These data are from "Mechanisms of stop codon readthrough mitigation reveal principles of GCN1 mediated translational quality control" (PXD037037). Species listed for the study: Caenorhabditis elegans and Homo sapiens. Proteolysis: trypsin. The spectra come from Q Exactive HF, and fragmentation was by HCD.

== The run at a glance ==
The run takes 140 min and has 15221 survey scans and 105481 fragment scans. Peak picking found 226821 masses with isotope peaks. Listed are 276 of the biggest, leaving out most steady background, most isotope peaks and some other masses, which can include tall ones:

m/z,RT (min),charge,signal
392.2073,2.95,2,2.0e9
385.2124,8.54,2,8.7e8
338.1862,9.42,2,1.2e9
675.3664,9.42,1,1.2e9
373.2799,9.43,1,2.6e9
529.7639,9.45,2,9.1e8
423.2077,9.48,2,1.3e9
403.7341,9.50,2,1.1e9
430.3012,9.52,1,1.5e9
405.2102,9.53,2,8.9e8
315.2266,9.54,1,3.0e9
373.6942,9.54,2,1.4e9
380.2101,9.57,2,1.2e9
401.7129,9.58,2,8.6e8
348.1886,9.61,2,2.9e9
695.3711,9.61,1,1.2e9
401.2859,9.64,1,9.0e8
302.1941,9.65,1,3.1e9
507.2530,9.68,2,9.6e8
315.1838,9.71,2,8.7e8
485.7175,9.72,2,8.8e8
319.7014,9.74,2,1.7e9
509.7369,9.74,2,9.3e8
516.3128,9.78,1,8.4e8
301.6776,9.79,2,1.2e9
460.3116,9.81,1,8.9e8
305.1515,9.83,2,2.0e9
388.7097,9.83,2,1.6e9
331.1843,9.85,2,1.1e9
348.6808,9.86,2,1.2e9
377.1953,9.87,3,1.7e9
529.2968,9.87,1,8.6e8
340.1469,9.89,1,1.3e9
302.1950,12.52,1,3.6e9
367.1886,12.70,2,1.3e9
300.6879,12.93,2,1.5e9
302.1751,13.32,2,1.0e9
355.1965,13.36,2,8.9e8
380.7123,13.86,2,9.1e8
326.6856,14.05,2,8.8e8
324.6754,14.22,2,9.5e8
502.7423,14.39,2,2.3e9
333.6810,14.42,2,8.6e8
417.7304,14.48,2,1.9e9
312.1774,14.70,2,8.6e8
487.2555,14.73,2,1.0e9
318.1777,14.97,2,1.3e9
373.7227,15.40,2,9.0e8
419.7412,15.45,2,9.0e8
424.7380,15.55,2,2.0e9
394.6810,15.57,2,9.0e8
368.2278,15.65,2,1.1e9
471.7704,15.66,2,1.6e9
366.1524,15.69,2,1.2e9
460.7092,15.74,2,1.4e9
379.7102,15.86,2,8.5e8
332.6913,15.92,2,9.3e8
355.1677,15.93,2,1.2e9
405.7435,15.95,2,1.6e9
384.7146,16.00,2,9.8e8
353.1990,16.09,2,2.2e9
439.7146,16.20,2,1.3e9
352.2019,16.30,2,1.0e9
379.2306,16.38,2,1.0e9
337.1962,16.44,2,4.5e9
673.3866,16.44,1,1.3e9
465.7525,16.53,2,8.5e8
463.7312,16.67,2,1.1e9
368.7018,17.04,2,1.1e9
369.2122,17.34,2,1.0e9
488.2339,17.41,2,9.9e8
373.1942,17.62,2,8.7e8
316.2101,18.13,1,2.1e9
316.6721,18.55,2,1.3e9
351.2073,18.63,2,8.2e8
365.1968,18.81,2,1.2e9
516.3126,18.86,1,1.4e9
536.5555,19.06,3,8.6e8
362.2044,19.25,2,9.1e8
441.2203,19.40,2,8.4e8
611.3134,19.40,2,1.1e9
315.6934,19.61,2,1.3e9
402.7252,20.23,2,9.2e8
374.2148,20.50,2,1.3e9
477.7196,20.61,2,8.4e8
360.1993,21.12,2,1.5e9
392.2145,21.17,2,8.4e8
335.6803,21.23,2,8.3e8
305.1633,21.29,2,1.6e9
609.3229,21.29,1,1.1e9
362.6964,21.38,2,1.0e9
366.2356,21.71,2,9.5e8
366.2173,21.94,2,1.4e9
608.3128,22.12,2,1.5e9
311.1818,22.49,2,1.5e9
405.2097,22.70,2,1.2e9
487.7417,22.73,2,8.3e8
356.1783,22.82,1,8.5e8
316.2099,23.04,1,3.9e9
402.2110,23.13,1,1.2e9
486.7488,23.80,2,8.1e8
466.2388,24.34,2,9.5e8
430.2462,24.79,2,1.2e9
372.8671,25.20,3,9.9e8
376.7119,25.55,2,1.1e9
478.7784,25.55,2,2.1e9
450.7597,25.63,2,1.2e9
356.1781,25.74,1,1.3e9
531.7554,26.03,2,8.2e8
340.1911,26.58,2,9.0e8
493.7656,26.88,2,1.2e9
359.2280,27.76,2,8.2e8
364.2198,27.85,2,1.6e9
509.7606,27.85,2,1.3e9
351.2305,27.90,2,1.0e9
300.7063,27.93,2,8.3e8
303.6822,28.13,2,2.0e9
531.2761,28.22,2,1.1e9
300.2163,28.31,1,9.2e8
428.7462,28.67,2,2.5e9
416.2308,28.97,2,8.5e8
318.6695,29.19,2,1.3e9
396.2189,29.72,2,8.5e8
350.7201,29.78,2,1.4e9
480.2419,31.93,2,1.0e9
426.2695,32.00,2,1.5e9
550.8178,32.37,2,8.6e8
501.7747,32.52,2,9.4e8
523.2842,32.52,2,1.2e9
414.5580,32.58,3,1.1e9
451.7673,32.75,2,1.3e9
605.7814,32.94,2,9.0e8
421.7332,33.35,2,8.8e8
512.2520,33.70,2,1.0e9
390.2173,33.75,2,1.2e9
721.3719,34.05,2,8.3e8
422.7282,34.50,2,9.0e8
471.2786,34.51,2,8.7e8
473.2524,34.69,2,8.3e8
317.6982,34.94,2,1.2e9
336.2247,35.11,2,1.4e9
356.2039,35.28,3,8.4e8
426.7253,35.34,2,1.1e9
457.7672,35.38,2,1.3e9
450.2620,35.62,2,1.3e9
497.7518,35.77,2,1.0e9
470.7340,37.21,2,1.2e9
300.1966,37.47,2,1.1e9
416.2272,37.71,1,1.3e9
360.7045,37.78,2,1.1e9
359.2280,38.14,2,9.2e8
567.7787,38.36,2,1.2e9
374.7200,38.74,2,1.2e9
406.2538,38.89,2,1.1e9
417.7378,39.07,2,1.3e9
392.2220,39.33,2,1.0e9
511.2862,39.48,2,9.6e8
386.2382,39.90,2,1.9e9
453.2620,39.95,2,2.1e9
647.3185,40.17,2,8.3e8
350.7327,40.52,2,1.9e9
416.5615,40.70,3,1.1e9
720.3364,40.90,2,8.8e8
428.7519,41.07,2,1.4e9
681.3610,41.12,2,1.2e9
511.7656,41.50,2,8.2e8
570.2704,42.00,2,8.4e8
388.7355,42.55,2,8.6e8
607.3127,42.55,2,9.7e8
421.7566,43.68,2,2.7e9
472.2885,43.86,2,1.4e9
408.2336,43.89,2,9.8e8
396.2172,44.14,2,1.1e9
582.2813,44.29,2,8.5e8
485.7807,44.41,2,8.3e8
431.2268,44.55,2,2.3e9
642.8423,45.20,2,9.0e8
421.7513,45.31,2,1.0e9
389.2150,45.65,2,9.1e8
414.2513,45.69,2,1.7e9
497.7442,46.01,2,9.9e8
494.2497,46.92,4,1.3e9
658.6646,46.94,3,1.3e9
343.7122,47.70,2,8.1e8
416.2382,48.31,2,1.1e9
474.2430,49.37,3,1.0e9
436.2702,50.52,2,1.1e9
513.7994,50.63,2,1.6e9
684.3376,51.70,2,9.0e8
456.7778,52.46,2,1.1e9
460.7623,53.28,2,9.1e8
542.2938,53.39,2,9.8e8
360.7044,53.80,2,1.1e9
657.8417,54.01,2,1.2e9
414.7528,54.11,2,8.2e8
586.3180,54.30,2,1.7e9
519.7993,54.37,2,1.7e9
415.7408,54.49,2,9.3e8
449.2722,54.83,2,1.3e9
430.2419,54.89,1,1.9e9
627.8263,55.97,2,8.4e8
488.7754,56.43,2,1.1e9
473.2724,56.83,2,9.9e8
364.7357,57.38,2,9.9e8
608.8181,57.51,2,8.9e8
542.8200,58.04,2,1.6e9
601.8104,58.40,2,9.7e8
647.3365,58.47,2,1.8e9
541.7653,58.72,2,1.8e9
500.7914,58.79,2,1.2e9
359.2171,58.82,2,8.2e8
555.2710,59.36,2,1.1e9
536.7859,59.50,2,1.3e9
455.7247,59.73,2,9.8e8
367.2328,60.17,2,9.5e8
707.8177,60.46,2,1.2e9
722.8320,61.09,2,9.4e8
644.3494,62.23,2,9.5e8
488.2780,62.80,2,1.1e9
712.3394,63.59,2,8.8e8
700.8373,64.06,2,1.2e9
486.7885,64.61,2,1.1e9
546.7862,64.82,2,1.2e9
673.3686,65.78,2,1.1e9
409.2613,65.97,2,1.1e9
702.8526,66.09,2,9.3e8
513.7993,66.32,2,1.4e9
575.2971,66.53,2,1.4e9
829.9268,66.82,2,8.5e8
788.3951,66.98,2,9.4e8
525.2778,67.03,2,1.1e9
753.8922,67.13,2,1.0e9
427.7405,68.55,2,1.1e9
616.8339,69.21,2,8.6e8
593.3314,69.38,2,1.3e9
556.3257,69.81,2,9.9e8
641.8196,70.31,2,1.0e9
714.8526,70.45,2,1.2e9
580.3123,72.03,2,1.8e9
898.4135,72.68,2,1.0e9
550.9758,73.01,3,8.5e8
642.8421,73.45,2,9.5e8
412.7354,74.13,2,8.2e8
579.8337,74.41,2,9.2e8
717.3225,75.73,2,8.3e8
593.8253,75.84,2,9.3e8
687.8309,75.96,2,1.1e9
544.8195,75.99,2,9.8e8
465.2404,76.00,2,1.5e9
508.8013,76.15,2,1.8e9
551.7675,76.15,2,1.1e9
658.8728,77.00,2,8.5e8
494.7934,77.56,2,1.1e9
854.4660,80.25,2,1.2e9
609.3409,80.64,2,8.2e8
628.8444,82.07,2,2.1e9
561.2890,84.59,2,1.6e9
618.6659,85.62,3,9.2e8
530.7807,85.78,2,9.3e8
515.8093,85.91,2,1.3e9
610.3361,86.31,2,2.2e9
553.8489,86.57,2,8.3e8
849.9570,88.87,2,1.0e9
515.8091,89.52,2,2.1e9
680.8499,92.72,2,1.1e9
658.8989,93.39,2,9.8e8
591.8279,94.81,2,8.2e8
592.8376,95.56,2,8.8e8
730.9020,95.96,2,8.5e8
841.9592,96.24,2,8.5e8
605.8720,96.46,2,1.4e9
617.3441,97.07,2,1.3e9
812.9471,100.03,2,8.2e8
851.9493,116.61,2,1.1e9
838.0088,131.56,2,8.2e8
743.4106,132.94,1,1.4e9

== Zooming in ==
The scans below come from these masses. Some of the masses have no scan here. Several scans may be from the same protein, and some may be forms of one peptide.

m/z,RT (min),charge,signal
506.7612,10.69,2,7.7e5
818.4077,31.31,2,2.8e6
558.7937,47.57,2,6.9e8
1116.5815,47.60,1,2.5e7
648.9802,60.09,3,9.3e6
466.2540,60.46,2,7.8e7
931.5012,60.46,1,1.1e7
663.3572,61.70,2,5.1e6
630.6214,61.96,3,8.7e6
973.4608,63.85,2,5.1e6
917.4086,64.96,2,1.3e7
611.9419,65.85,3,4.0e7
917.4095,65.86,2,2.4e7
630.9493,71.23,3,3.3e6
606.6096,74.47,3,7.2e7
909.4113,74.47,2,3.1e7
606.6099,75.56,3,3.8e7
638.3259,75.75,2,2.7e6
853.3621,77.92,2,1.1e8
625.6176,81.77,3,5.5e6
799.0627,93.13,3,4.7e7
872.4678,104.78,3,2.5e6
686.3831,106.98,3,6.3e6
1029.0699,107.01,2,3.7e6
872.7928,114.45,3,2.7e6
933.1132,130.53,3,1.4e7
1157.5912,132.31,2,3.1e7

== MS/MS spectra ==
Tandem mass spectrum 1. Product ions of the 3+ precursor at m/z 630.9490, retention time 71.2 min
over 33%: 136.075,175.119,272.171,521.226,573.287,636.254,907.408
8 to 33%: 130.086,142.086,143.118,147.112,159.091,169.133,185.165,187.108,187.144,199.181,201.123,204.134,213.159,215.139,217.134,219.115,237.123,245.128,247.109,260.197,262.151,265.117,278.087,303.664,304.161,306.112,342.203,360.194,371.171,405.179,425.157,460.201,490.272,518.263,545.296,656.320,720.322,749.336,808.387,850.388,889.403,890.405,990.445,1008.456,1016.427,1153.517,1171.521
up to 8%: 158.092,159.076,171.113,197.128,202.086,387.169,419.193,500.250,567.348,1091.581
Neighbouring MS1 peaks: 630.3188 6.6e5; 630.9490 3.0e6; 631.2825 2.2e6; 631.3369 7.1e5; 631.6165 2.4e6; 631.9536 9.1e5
Putative peptide: K[+58.0055]GTDIM[+15.9949]YTGTLDC[+57.0215]WR
Match confidence: 0.75
Other contenders: another sequence or form (prob. 0.25)
Fragment ions: immonium Y = 136.08 | y1-NH3 = 158.09 | internal GT = 159.08 | immonium W = 159.09 | y1 = 175.12 | internal TL-CO = 187.14 | internal TL-H2O = 197.13 | internal TL = 215.14 | internal YT-CO = 237.12 | internal YT-H2O = 247.11 | internal YT = 265.12 | b4 = 460.20 | y3 = 521.23 | a5 = 545.30 | b5 = 573.29 | y4 = 636.25 | b6-CH4SO = 656.32 | b6 = 720.32 | y5 = 749.34 | y6 = 850.39 | y7-H2O = 889.40 | y7 = 907.41 | y8-H2O = 990.45 | y8 = 1008.46 | y9-H2O = 1153.52 | y9 = 1171.52

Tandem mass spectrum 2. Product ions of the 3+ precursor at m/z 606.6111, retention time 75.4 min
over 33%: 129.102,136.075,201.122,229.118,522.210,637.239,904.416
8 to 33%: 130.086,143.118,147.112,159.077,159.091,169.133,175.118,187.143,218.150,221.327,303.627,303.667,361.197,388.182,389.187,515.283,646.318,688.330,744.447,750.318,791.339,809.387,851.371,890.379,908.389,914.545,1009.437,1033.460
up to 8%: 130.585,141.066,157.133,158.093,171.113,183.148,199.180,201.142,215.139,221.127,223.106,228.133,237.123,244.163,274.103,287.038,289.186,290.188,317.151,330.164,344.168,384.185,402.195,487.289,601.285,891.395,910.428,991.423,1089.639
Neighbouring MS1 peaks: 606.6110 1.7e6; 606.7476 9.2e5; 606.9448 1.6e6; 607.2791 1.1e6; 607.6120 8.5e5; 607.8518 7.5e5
Putative peptide: no peptide assigned

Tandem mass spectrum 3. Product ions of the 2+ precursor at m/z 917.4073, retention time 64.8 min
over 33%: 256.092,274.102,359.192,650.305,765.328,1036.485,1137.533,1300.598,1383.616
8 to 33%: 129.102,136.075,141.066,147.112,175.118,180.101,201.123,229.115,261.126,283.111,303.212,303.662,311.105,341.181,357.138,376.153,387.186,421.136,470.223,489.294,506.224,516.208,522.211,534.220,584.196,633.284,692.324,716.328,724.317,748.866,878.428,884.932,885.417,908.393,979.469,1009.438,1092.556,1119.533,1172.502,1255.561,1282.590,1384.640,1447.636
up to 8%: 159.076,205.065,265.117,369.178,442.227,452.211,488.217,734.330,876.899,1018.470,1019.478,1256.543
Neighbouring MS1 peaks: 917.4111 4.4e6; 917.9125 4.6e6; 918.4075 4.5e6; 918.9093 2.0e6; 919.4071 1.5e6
Putative peptide: GTDIM[+15.9949]YTGTLDC[+57.0215]WR[+0.9840]K
Match confidence: 0.65
Other contenders: another sequence or form (prob. 0.35)
Fragment ions: y1-H2O = 129.10 | immonium Y = 136.08 | b2-H2O = 141.07 | y1 = 147.11 | b2 = 159.08 | internal DI-CO = 201.12 | internal DI = 229.12 | b3-H2O = 256.09 | internal IM[+15.9949] = 261.13 | internal YT = 265.12 | b3 = 274.10 | internal M[+15.9949]Y-CO = 283.11 | internal M[+15.9949]Y = 311.11 | a4 = 359.19 | b4-H2O = 369.18 | internal DIM[+15.9949] = 376.15 | b4 = 387.19 | b5-CH4SO = 470.22 | a5 = 506.22 | b5-H2O = 516.21 | b5 = 534.22 | y4-NH3 = 633.28 | y4 = 650.31 | y11-CH4SO(2+) = 692.32 | y11(2+) = 724.32 | b7-CH4SO = 734.33 | y5 = 765.33 | y6 = 878.43 | p-H2O(2+) = 908.39 | y7 = 979.47 | y8-H2O = 1018.47 | y8-H2O iso1 = 1019.48 | y8 = 1036.49 | y9-H2O = 1119.53 | y9 = 1137.53 | y10-H2O = 1282.59 | y10 = 1300.60 | y11 = 1447.64

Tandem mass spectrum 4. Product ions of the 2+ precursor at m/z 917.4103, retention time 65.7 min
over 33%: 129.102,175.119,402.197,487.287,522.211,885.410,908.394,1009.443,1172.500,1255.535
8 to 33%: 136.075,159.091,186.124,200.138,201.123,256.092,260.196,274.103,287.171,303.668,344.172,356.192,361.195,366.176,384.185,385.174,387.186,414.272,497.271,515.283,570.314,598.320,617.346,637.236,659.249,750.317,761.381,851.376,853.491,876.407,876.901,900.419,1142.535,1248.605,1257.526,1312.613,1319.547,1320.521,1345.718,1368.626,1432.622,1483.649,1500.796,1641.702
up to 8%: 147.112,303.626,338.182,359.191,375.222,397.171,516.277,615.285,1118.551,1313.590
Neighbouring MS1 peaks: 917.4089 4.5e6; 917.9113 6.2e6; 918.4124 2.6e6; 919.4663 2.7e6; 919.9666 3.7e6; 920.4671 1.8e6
Putative peptide: not identified

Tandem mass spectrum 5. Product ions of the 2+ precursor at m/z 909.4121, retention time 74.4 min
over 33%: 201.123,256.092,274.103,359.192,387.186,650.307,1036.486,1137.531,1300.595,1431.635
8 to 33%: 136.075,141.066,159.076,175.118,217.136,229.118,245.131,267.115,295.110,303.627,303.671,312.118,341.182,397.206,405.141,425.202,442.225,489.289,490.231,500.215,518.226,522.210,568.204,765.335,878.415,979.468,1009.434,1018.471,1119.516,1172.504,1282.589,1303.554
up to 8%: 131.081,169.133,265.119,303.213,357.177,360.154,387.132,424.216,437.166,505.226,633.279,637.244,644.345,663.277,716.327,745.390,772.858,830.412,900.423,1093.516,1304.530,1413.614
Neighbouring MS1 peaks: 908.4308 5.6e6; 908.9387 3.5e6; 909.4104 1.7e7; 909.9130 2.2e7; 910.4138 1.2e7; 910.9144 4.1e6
Putative peptide: no reliable match

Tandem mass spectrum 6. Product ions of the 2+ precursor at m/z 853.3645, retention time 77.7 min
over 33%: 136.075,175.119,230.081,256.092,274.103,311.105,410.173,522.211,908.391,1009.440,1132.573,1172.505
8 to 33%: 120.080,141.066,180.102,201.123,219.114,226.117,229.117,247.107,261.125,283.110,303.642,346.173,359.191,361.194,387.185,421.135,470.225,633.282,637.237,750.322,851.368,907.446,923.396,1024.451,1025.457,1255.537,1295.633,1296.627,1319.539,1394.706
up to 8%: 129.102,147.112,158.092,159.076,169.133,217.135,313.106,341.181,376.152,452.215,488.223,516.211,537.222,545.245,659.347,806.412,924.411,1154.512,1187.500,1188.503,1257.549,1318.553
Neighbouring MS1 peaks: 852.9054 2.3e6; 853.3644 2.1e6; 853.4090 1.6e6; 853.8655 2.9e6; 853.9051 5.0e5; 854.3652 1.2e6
Putative peptide: unidentified

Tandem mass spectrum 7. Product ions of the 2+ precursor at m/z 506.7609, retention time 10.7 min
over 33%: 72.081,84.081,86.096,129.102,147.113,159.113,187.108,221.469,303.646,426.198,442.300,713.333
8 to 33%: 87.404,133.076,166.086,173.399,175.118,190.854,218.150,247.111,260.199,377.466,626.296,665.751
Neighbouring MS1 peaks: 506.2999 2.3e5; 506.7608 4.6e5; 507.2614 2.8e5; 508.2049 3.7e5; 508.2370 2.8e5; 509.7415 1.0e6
Putative peptide: SVLSEGHQR
Match confidence: 0.75
Other contenders: another sequence or form (prob. 0.25)
Fragment ions: immonium V = 72.08 | immonium L/I = 86.10 | a2 = 159.11 | y1 = 175.12 | b2 = 187.11 | y5 = 626.30 | y6 = 713.33

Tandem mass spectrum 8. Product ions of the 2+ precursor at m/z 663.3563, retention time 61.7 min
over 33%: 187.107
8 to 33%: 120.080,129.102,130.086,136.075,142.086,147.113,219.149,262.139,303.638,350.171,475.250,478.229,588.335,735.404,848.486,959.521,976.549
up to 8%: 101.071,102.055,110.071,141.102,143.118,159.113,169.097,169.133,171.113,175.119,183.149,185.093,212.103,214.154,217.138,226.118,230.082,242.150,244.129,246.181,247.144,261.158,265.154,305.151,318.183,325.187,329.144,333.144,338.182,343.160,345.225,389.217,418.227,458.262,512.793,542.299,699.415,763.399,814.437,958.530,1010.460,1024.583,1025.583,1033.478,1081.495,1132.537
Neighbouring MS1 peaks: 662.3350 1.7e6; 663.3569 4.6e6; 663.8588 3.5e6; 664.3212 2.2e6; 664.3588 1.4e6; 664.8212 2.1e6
Putative peptide: YK[+58.0055]QIFLGGVDK
Match confidence: 0.75
Other contenders: another sequence or form (prob. 0.25)
Fragment ions: immonium Q = 101.07 | immonium F = 120.08 | y1-H2O = 129.10 | y1-NH3 = 130.09 | immonium Y = 136.08 | internal LG-CO = 143.12 | y1 = 147.11 | internal LG = 171.11 | internal QI-CO = 214.15 | internal QI = 242.15 | y2-H2O = 244.13 | internal IF = 261.16 | y2 = 262.14 | internal FLG = 318.18 | internal GGVD = 329.14 | b2-NH3 = 333.14 | b2 = 350.17 | internal QIF = 389.22 | y4 = 418.23 | y5 = 475.25 | b3 = 478.23 | y6 = 588.34 | y7 = 735.40 | y8 = 848.49 | y9-H2O = 958.53 | y9-NH3 = 959.52 | y9 = 976.55

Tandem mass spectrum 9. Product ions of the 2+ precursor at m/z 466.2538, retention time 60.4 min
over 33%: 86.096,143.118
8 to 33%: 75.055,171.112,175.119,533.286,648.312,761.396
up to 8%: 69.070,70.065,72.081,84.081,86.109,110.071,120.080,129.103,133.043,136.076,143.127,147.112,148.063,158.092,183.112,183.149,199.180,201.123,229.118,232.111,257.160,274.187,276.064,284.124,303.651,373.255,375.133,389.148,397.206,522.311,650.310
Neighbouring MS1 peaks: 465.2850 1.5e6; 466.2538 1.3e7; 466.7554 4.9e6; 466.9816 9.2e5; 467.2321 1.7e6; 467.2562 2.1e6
Putative peptide: GIIDC[+57.0215]VVR
Match confidence: 0.99
Fragment ions: immonium V = 72.08 | immonium L/I = 86.10 | immonium C(cam) = 133.04 | a2 = 143.12 | y1-NH3 = 158.09 | b2 = 171.11 | y1 = 175.12 | internal ID-CO = 201.12 | internal ID = 229.12 | y2-NH3 = 257.16 | y2 = 274.19 | internal DC[+57.0215] = 276.06 | y3 = 373.26 | internal DC[+57.0215]V = 375.13 | internal IDC[+57.0215] = 389.15 | y4 = 533.29 | y5 = 648.31 | y6 = 761.40

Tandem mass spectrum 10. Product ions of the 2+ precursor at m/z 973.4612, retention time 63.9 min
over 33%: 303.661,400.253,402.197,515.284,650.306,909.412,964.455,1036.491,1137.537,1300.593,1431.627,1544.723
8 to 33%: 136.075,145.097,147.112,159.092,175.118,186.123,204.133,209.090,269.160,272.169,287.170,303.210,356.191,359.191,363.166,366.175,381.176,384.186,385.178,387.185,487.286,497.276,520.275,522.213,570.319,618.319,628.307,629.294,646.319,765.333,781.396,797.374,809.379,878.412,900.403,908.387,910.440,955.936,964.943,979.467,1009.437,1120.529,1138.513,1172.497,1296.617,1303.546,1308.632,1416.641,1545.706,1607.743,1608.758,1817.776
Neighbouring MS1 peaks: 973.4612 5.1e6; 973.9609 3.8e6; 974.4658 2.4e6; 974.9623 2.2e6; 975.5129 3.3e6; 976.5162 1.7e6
Putative peptide: none found

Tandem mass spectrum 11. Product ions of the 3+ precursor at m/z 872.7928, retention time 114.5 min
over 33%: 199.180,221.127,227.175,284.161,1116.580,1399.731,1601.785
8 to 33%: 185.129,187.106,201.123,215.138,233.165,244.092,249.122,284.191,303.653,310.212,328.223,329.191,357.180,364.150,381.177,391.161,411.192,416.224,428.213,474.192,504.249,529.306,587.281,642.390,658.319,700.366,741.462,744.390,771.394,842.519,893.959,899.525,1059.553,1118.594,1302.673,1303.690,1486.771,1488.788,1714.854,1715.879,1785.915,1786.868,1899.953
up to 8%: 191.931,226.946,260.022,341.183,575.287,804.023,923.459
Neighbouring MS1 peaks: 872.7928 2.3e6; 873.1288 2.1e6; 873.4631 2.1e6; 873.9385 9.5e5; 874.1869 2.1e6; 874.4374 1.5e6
Putative peptide: ILTFDQLALDSPK[+58.0055]GC[+57.0215]GTVLLSGPR
Match confidence: 0.75
Other contenders: another sequence or form (prob. 0.25)
Fragment ions: internal LA = 185.13 | a2 = 199.18 | internal TV = 201.12 | internal LT = 215.14 | internal TF-CO = 221.13 | b2 = 227.18 | internal DQ = 244.09 | internal TF = 249.12 | internal PK[+58.0055] = 284.16 | b3-H2O = 310.21 | b3 = 328.22 | y3 = 329.19 | internal PK[+58.0055]G = 341.18 | internal TFD = 364.15 | internal FDQ = 391.16 | y4 = 416.22 | internal DQLA = 428.21 | y5 = 529.31 | y6 = 642.39 | y13(2+) = 700.37 | y7 = 741.46 | y8 = 842.52 | y9 = 899.53 | y10 = 1059.55 | y11 = 1116.58 | y12 = 1302.67 | y13 = 1399.73 | y14 = 1486.77 | y15 = 1601.79 | y16 = 1714.85 | y17 = 1785.92

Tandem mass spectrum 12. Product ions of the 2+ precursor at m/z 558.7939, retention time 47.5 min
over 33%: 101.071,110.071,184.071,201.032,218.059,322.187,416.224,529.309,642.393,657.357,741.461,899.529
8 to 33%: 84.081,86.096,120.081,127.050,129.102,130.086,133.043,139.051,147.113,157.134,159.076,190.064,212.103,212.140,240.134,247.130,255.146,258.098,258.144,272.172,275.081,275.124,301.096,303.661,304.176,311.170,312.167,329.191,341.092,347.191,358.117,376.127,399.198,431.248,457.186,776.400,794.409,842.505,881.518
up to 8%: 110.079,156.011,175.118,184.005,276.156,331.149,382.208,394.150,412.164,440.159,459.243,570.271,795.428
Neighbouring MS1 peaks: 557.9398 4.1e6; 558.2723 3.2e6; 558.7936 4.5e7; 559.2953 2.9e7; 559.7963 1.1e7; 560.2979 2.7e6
Putative peptide: GC[+57.0215]GTVLLSGPR
Match confidence: 0.99
Fragment ions: immonium L/I = 86.10 | immonium C(cam) = 133.04 | internal GT = 159.08 | y1 = 175.12 | a2 = 190.06 | b2 = 218.06 | internal GTV-H2O = 240.13 | y2-NH3 = 255.15 | internal GTV = 258.14 | y2 = 272.17 | b3 = 275.08 | y3-NH3 = 312.17 | y3 = 329.19 | b4-H2O = 358.12 | b4 = 376.13 | y4-NH3 = 399.20 | y4 = 416.22 | b5-H2O = 457.19 | y5 = 529.31 | b6-H2O = 570.27 | y6 = 642.39 | y7 = 741.46 | y8 = 842.51 | y9-H2O = 881.52 | y9 = 899.53

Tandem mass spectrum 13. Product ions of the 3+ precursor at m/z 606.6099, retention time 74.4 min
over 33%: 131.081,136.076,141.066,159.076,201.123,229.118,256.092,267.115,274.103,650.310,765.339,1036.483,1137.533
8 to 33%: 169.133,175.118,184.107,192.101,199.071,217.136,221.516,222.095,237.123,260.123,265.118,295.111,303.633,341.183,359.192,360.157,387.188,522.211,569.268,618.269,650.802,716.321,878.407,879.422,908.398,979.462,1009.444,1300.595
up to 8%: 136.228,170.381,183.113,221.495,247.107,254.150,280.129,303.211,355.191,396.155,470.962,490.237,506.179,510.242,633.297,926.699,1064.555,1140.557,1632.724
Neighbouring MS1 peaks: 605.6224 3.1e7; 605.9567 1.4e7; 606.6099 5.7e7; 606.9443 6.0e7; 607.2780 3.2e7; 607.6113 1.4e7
Putative peptide: no confident match

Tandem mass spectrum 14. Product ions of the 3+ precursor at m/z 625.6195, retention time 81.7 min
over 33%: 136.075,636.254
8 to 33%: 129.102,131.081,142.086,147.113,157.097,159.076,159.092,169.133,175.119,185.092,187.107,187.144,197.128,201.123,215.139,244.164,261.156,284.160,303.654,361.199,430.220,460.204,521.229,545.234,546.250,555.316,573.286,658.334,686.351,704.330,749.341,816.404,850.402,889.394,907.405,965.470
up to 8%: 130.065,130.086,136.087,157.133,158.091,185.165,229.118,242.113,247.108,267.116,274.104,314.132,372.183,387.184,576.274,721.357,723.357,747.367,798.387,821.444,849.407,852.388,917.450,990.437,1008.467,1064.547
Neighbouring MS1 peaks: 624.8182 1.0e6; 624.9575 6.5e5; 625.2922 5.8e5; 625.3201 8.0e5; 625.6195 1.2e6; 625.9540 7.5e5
Putative peptide: K[+58.0055]GTDIMYTGTLDC[+57.0215]WR
Match confidence: 0.70
Other contenders: another sequence or form (prob. 0.30)
Fragment ions: immonium Y = 136.08 | y1-NH3 = 158.09 | immonium W = 159.09 | y1 = 175.12 | internal GTD = 274.10 | y2 = 361.20 | b4 = 460.20 | y3 = 521.23 | b5 = 573.29 | y4 = 636.25 | b6 = 704.33 | y5 = 749.34 | y7-H2O = 889.39 | y7 = 907.41 | y8-H2O = 990.44 | y8 = 1008.47

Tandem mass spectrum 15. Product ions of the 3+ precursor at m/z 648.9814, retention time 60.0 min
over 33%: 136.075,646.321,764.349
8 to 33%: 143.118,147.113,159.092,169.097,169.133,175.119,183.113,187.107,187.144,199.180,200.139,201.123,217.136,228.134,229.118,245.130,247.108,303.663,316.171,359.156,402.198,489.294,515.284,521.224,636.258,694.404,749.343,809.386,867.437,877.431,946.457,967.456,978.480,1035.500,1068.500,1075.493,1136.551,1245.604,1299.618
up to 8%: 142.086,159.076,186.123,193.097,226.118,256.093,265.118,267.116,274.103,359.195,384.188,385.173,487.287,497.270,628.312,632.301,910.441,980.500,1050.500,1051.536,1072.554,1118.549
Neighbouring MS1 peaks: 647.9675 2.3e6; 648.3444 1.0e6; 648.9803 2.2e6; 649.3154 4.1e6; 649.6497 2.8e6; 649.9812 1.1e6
Putative peptide: KGTDIMYTGTLDC[+57.0215]WRK
Match confidence: 0.99
Fragment ions: immonium Y = 136.08 | y1 = 147.11 | internal GT = 159.08 | immonium W = 159.09 | b2-NH3 = 169.10 | b2 = 186.12 | internal DI-CO = 201.12 | internal IM-CO = 217.14 | internal DI = 229.12 | internal IM = 245.13 | internal YT-H2O = 247.11 | internal GTD-H2O = 256.09 | internal YT = 265.12 | internal GTD = 274.10 | b4-H2O = 384.19 | b4-NH3 = 385.17 | b4 = 402.20 | a5 = 487.29 | y3 = 489.29 | b5-H2O = 497.27 | b5 = 515.28 | b6-H2O = 628.31 | y4-NH3 = 632.30 | b6 = 646.32 | y5 = 764.35 | b7 = 809.39 | y6 = 877.43 | b8 = 910.44 | b9 = 967.46 | y7 = 978.48 | y8 = 1035.50 | b10-H2O = 1050.50 | b10 = 1068.50 | y9-H2O = 1118.55 | y9 = 1136.55 | y10 = 1299.62

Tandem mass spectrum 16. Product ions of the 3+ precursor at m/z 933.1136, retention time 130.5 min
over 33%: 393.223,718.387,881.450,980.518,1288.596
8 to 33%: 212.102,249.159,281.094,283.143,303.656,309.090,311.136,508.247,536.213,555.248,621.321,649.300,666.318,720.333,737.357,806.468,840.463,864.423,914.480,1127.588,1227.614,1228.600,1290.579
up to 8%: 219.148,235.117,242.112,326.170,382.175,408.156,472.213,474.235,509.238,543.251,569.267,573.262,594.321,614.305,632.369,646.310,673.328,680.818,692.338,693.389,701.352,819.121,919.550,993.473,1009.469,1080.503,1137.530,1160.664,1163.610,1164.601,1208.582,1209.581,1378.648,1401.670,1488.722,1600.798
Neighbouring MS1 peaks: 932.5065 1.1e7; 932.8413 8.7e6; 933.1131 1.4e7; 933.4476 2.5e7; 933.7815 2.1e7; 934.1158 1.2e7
Putative peptide: no confident match

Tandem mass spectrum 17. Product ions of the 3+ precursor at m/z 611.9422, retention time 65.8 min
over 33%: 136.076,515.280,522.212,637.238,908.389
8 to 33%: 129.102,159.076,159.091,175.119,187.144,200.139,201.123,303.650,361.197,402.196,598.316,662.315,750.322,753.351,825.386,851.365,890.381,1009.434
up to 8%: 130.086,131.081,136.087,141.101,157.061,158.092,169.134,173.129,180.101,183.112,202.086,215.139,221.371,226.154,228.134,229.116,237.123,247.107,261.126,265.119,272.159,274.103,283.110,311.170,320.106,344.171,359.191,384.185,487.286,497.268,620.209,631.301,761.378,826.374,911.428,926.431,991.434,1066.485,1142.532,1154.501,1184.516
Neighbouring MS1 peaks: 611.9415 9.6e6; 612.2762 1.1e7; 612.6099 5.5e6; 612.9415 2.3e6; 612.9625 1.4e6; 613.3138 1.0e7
Putative peptide: no peptide assigned

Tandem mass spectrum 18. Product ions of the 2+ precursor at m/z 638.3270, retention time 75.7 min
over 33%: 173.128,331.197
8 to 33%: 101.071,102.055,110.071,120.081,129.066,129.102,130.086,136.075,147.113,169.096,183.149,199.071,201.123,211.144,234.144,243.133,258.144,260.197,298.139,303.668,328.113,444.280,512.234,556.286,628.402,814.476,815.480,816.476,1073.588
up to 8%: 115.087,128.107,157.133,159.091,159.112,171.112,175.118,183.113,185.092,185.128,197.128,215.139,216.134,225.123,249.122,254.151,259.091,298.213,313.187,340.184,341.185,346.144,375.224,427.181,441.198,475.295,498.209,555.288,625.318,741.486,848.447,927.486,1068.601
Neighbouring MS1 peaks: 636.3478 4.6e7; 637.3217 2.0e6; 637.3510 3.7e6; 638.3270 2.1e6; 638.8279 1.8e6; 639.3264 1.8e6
Putative peptide: no peptide assigned

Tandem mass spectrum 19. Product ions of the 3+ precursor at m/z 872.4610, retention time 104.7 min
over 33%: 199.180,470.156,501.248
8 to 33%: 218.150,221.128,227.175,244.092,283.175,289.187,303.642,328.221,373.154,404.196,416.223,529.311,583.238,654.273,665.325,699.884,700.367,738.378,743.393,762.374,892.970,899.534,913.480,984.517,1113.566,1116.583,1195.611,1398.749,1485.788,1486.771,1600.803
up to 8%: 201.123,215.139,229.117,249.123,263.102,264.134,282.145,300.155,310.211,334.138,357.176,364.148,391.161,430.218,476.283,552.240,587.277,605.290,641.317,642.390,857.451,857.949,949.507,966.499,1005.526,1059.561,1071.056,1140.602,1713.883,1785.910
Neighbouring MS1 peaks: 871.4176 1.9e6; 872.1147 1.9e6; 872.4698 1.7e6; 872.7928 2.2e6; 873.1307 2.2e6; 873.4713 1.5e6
Against scan 12, the neutral mass is about 1498.79 Da heavier. Recurring here: scan 12's y4, y5, y6 and y9.
Putative peptide: ILTFDQLALDSPK[+57.0215]GC[+57.0215]GTVLLSGPR
Match confidence: 0.75
Other contenders: another sequence or form (prob. 0.25)
Fragment ions: a2 = 199.18 | b2 = 227.18 | internal ALD = 300.16 | b3-H2O = 310.21 | b3 = 328.22 | internal DQL = 357.18 | internal TFD = 364.15 | internal FDQ = 391.16 | y4 = 416.22 | y5 = 529.31 | y6 = 642.39 | y13(2+) = 699.88 | b6-H2O = 700.37 | y14(2+) = 743.39 | y16(2+) = 857.45 | y16(2+) iso1 = 857.95 | y17(2+) = 892.97 | y9 = 899.53 | y18(2+) = 949.51 | y10 = 1059.56 | y20(2+) = 1071.06 | b10-NH3 = 1113.57 | y11 = 1116.58 | y13 = 1398.75 | y14 = 1485.79 | y15 = 1600.80 | y16 = 1713.88

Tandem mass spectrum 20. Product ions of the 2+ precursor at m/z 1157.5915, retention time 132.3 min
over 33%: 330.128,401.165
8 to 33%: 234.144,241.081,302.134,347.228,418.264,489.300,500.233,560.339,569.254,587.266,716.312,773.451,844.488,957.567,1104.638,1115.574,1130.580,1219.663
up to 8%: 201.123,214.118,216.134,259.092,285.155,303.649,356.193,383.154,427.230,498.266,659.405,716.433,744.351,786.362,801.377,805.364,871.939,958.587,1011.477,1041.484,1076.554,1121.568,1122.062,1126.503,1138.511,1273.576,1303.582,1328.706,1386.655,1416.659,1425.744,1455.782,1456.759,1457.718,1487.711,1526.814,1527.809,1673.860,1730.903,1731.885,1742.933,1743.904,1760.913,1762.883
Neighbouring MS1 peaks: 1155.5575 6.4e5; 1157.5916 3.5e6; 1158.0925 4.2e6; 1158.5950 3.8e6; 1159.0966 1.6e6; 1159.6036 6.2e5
Putative peptide: [+57.0215]-M[+15.9949]TDAAVSFAKDFLAGGVAAAISK
Match confidence: 0.50
Other contenders: M[+15.9949]TDAAVSFAK[+57.0215]DFLAGGVAAAISK (prob. 0.20); another sequence or form (prob. 0.30)
Fragment ions, taking the likeliest candidate: internal GGV = 214.12 | y2-H2O = 216.13 | y2 = 234.14 | internal AGGV = 285.16 | y3 = 347.23 | y4 = 418.26 | y5 = 489.30 | y6 = 560.34 | y7 = 659.41 | y8 = 716.43 | y9 = 773.45 | y10 = 844.49 | y11 = 957.57 | y12 = 1104.64 | y13 = 1219.66

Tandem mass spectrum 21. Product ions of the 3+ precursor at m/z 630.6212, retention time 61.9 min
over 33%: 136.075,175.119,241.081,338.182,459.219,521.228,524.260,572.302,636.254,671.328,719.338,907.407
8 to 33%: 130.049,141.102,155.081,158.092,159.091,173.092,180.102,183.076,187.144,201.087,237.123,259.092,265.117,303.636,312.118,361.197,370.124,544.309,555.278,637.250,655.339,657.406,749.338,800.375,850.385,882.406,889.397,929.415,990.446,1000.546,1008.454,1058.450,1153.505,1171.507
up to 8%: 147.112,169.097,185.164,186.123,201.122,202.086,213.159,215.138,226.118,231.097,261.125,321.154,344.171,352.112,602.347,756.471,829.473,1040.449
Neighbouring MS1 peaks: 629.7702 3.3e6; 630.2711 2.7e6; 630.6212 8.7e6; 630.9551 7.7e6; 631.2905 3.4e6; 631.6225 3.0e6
Putative peptide: [+57.0215]-KGTDIM[+15.9949]YTGTLDC[+57.0215]WR
Match confidence: 0.50
Other contenders: K[+57.0215]GTDIM[+15.9949]YTGTLDC[+57.0215]WR (prob. 0.25); another sequence or form (prob. 0.25)
Fragment ions, taking the likeliest candidate: immonium Y = 136.08 | y1-NH3 = 158.09 | immonium W = 159.09 | y1 = 175.12 | b1 = 186.12 | internal TL-CO = 187.14 | internal TL = 215.14 | b2-NH3 = 226.12 | internal YT-CO = 237.12 | internal IM[+15.9949] = 261.13 | internal YT = 265.12 | y2-NH3 = 344.17 | y2 = 361.20 | b4 = 459.22 | y3 = 521.23 | a5 = 544.31 | b5-NH3 = 555.28 | b5 = 572.30 | y4 = 636.25 | b6-CH4SO = 655.34 | b6 = 719.34 | y5 = 749.34 | y6 = 850.39 | b7 = 882.41 | y7-H2O = 889.40 | y7 = 907.41 | y8-H2O = 990.45 | y8 = 1008.45 | y9-H2O = 1153.51 | y9 = 1171.51

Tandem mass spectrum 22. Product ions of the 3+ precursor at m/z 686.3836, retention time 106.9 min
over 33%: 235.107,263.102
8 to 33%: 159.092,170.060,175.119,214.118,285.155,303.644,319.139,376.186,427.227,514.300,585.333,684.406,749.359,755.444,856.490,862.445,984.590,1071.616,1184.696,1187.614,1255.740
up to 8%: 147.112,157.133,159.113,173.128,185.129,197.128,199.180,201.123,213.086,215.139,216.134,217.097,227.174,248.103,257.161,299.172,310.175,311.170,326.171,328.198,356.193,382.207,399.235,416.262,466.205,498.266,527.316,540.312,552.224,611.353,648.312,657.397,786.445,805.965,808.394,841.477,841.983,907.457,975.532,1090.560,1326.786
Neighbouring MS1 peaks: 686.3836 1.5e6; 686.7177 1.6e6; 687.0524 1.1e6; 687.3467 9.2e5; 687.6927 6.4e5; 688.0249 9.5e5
Putative peptide: DFLAGGVAAAISKTAVAPIER
Match confidence: 0.99
Fragment ions: internal LA-CO = 157.13 | internal IS-CO = 173.13 | y1 = 175.12 | internal LA = 185.13 | internal IS = 201.12 | internal GGV = 214.12 | internal SK = 216.13 | a2 = 235.11 | b2 = 263.10 | internal AGGV = 285.16 | internal LAGG = 299.17 | b3 = 376.19 | y3-H2O = 399.24 | y4 = 514.30 | y10-H2O(2+) = 527.32 | y5 = 585.33 | y6 = 684.41 | y7 = 755.44 | y17(2+) = 805.97 | y18(2+) = 841.48 | y18(2+) iso1 = 841.98 | y8 = 856.49 | y9 = 984.59 | y10 = 1071.62 | y11 = 1184.70 | y12 = 1255.74 | y13 = 1326.79

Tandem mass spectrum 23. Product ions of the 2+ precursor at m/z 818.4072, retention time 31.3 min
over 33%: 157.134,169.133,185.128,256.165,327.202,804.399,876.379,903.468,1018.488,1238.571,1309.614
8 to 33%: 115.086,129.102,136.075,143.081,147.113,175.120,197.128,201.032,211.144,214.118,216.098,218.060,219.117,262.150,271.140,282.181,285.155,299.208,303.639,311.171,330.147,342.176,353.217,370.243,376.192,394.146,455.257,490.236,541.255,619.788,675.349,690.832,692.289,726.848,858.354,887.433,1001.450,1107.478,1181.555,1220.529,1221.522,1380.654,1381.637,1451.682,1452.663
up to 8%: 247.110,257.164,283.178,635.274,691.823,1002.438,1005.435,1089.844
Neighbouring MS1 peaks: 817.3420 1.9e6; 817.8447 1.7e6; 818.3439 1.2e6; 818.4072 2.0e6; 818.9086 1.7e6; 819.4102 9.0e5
Putative peptide: ALAAAGYDVEK[+57.0215]NNSR
Match confidence: 0.75
Other contenders: another sequence or form (prob. 0.25)
Fragment ions: internal AA-CO = 115.09 | immonium Y = 136.08 | internal AA = 143.08 | a2 = 157.13 | y1 = 175.12 | b2 = 185.13 | internal AAA = 214.12 | b3 = 256.17 | y2 = 262.15 | internal AAAG = 271.14 | a4 = 299.21 | b4 = 327.20 | y3 = 376.19 | b6 = 455.26 | y4 = 490.24 | y10(2+) = 619.79 | y5 = 675.35 | y12(2+) = 690.83 | y6 = 804.40 | y7 = 903.47 | y8-NH3 = 1001.45 | y8 = 1018.49 | y9 = 1181.56 | y10 = 1238.57 | y11 = 1309.61 | y12 = 1380.65 | y13 = 1451.68

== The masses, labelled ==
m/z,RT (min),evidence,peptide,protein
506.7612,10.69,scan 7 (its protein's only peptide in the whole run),SVLSEGHQR (uncertain),"CIAO1, if the peptide is right (rests on one peptide)"
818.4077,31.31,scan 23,ALAAAGYDVEK[+57.0215]NNSR (uncertain),"H1-4 (or a close relative), if the peptide is right"
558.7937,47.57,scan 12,GC[+57.0215]GTVLLSGPR,RPL18
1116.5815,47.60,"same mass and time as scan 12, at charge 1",GC[+57.0215]GTVLLSGPR,RPL18
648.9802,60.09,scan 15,KGTDIMYTGTLDC[+57.0215]WRK,SLC25A5
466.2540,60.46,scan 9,GIIDC[+57.0215]VVR,SLC25A5 (or a close relative)
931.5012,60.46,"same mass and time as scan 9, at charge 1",GIIDC[+57.0215]VVR,SLC25A5 (or a close relative)
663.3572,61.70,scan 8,YK[+58.0055]QIFLGGVDK (uncertain),"SLC25A5 (or a close relative), if the peptide is right"
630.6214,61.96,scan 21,[+57.0215]-KGTDIM[+15.9949]YTGTLDC[+57.0215]WR (only a guess),"SLC25A5, if the peptide is right"
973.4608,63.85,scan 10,no label,-
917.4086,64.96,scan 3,GTDIM[+15.9949]YTGTLDC[+57.0215]WR[+0.9840]K (uncertain),"SLC25A5, if the peptide is right"
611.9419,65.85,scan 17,no label,-
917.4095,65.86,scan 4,no label,-
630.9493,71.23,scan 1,K[+58.0055]GTDIM[+15.9949]YTGTLDC[+57.0215]WR (uncertain),"SLC25A5, if the peptide is right"
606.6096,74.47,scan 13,no label,-
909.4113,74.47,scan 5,no label,-
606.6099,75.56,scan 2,no label,-
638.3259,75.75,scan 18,no label,-
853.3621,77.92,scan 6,no label,-
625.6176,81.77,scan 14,K[+58.0055]GTDIMYTGTLDC[+57.0215]WR (uncertain),"SLC25A5, if the peptide is right"
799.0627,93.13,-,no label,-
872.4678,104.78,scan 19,ILTFDQLALDSPK[+57.0215]GC[+57.0215]GTVLLSGPR (uncertain),"RPL18, if the peptide is right"
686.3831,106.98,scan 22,DFLAGGVAAAISKTAVAPIER,SLC25A5
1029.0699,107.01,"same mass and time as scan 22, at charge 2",DFLAGGVAAAISKTAVAPIER,SLC25A5
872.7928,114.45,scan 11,ILTFDQLALDSPK[+58.0055]GC[+57.0215]GTVLLSGPR (uncertain),"RPL18, if the peptide is right"
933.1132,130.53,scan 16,no label,-
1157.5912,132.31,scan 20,[+57.0215]-M[+15.9949]TDAAVSFAKDFLAGGVAAAISK (uncertain),"SLC25A5, if the peptide is right"

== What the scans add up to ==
- Scans 9, 15 and 22: 3 peptides of ADP/ATP translocase 2 (SLC25A5, P05141, Homo sapiens). These scans cover residues 11-31, 53-60 and 245-260 of its 298 residues. 1 of the peptides could also come from a close relative. Scans 1, 3, 8, 14, 20 and 21 may belong here too.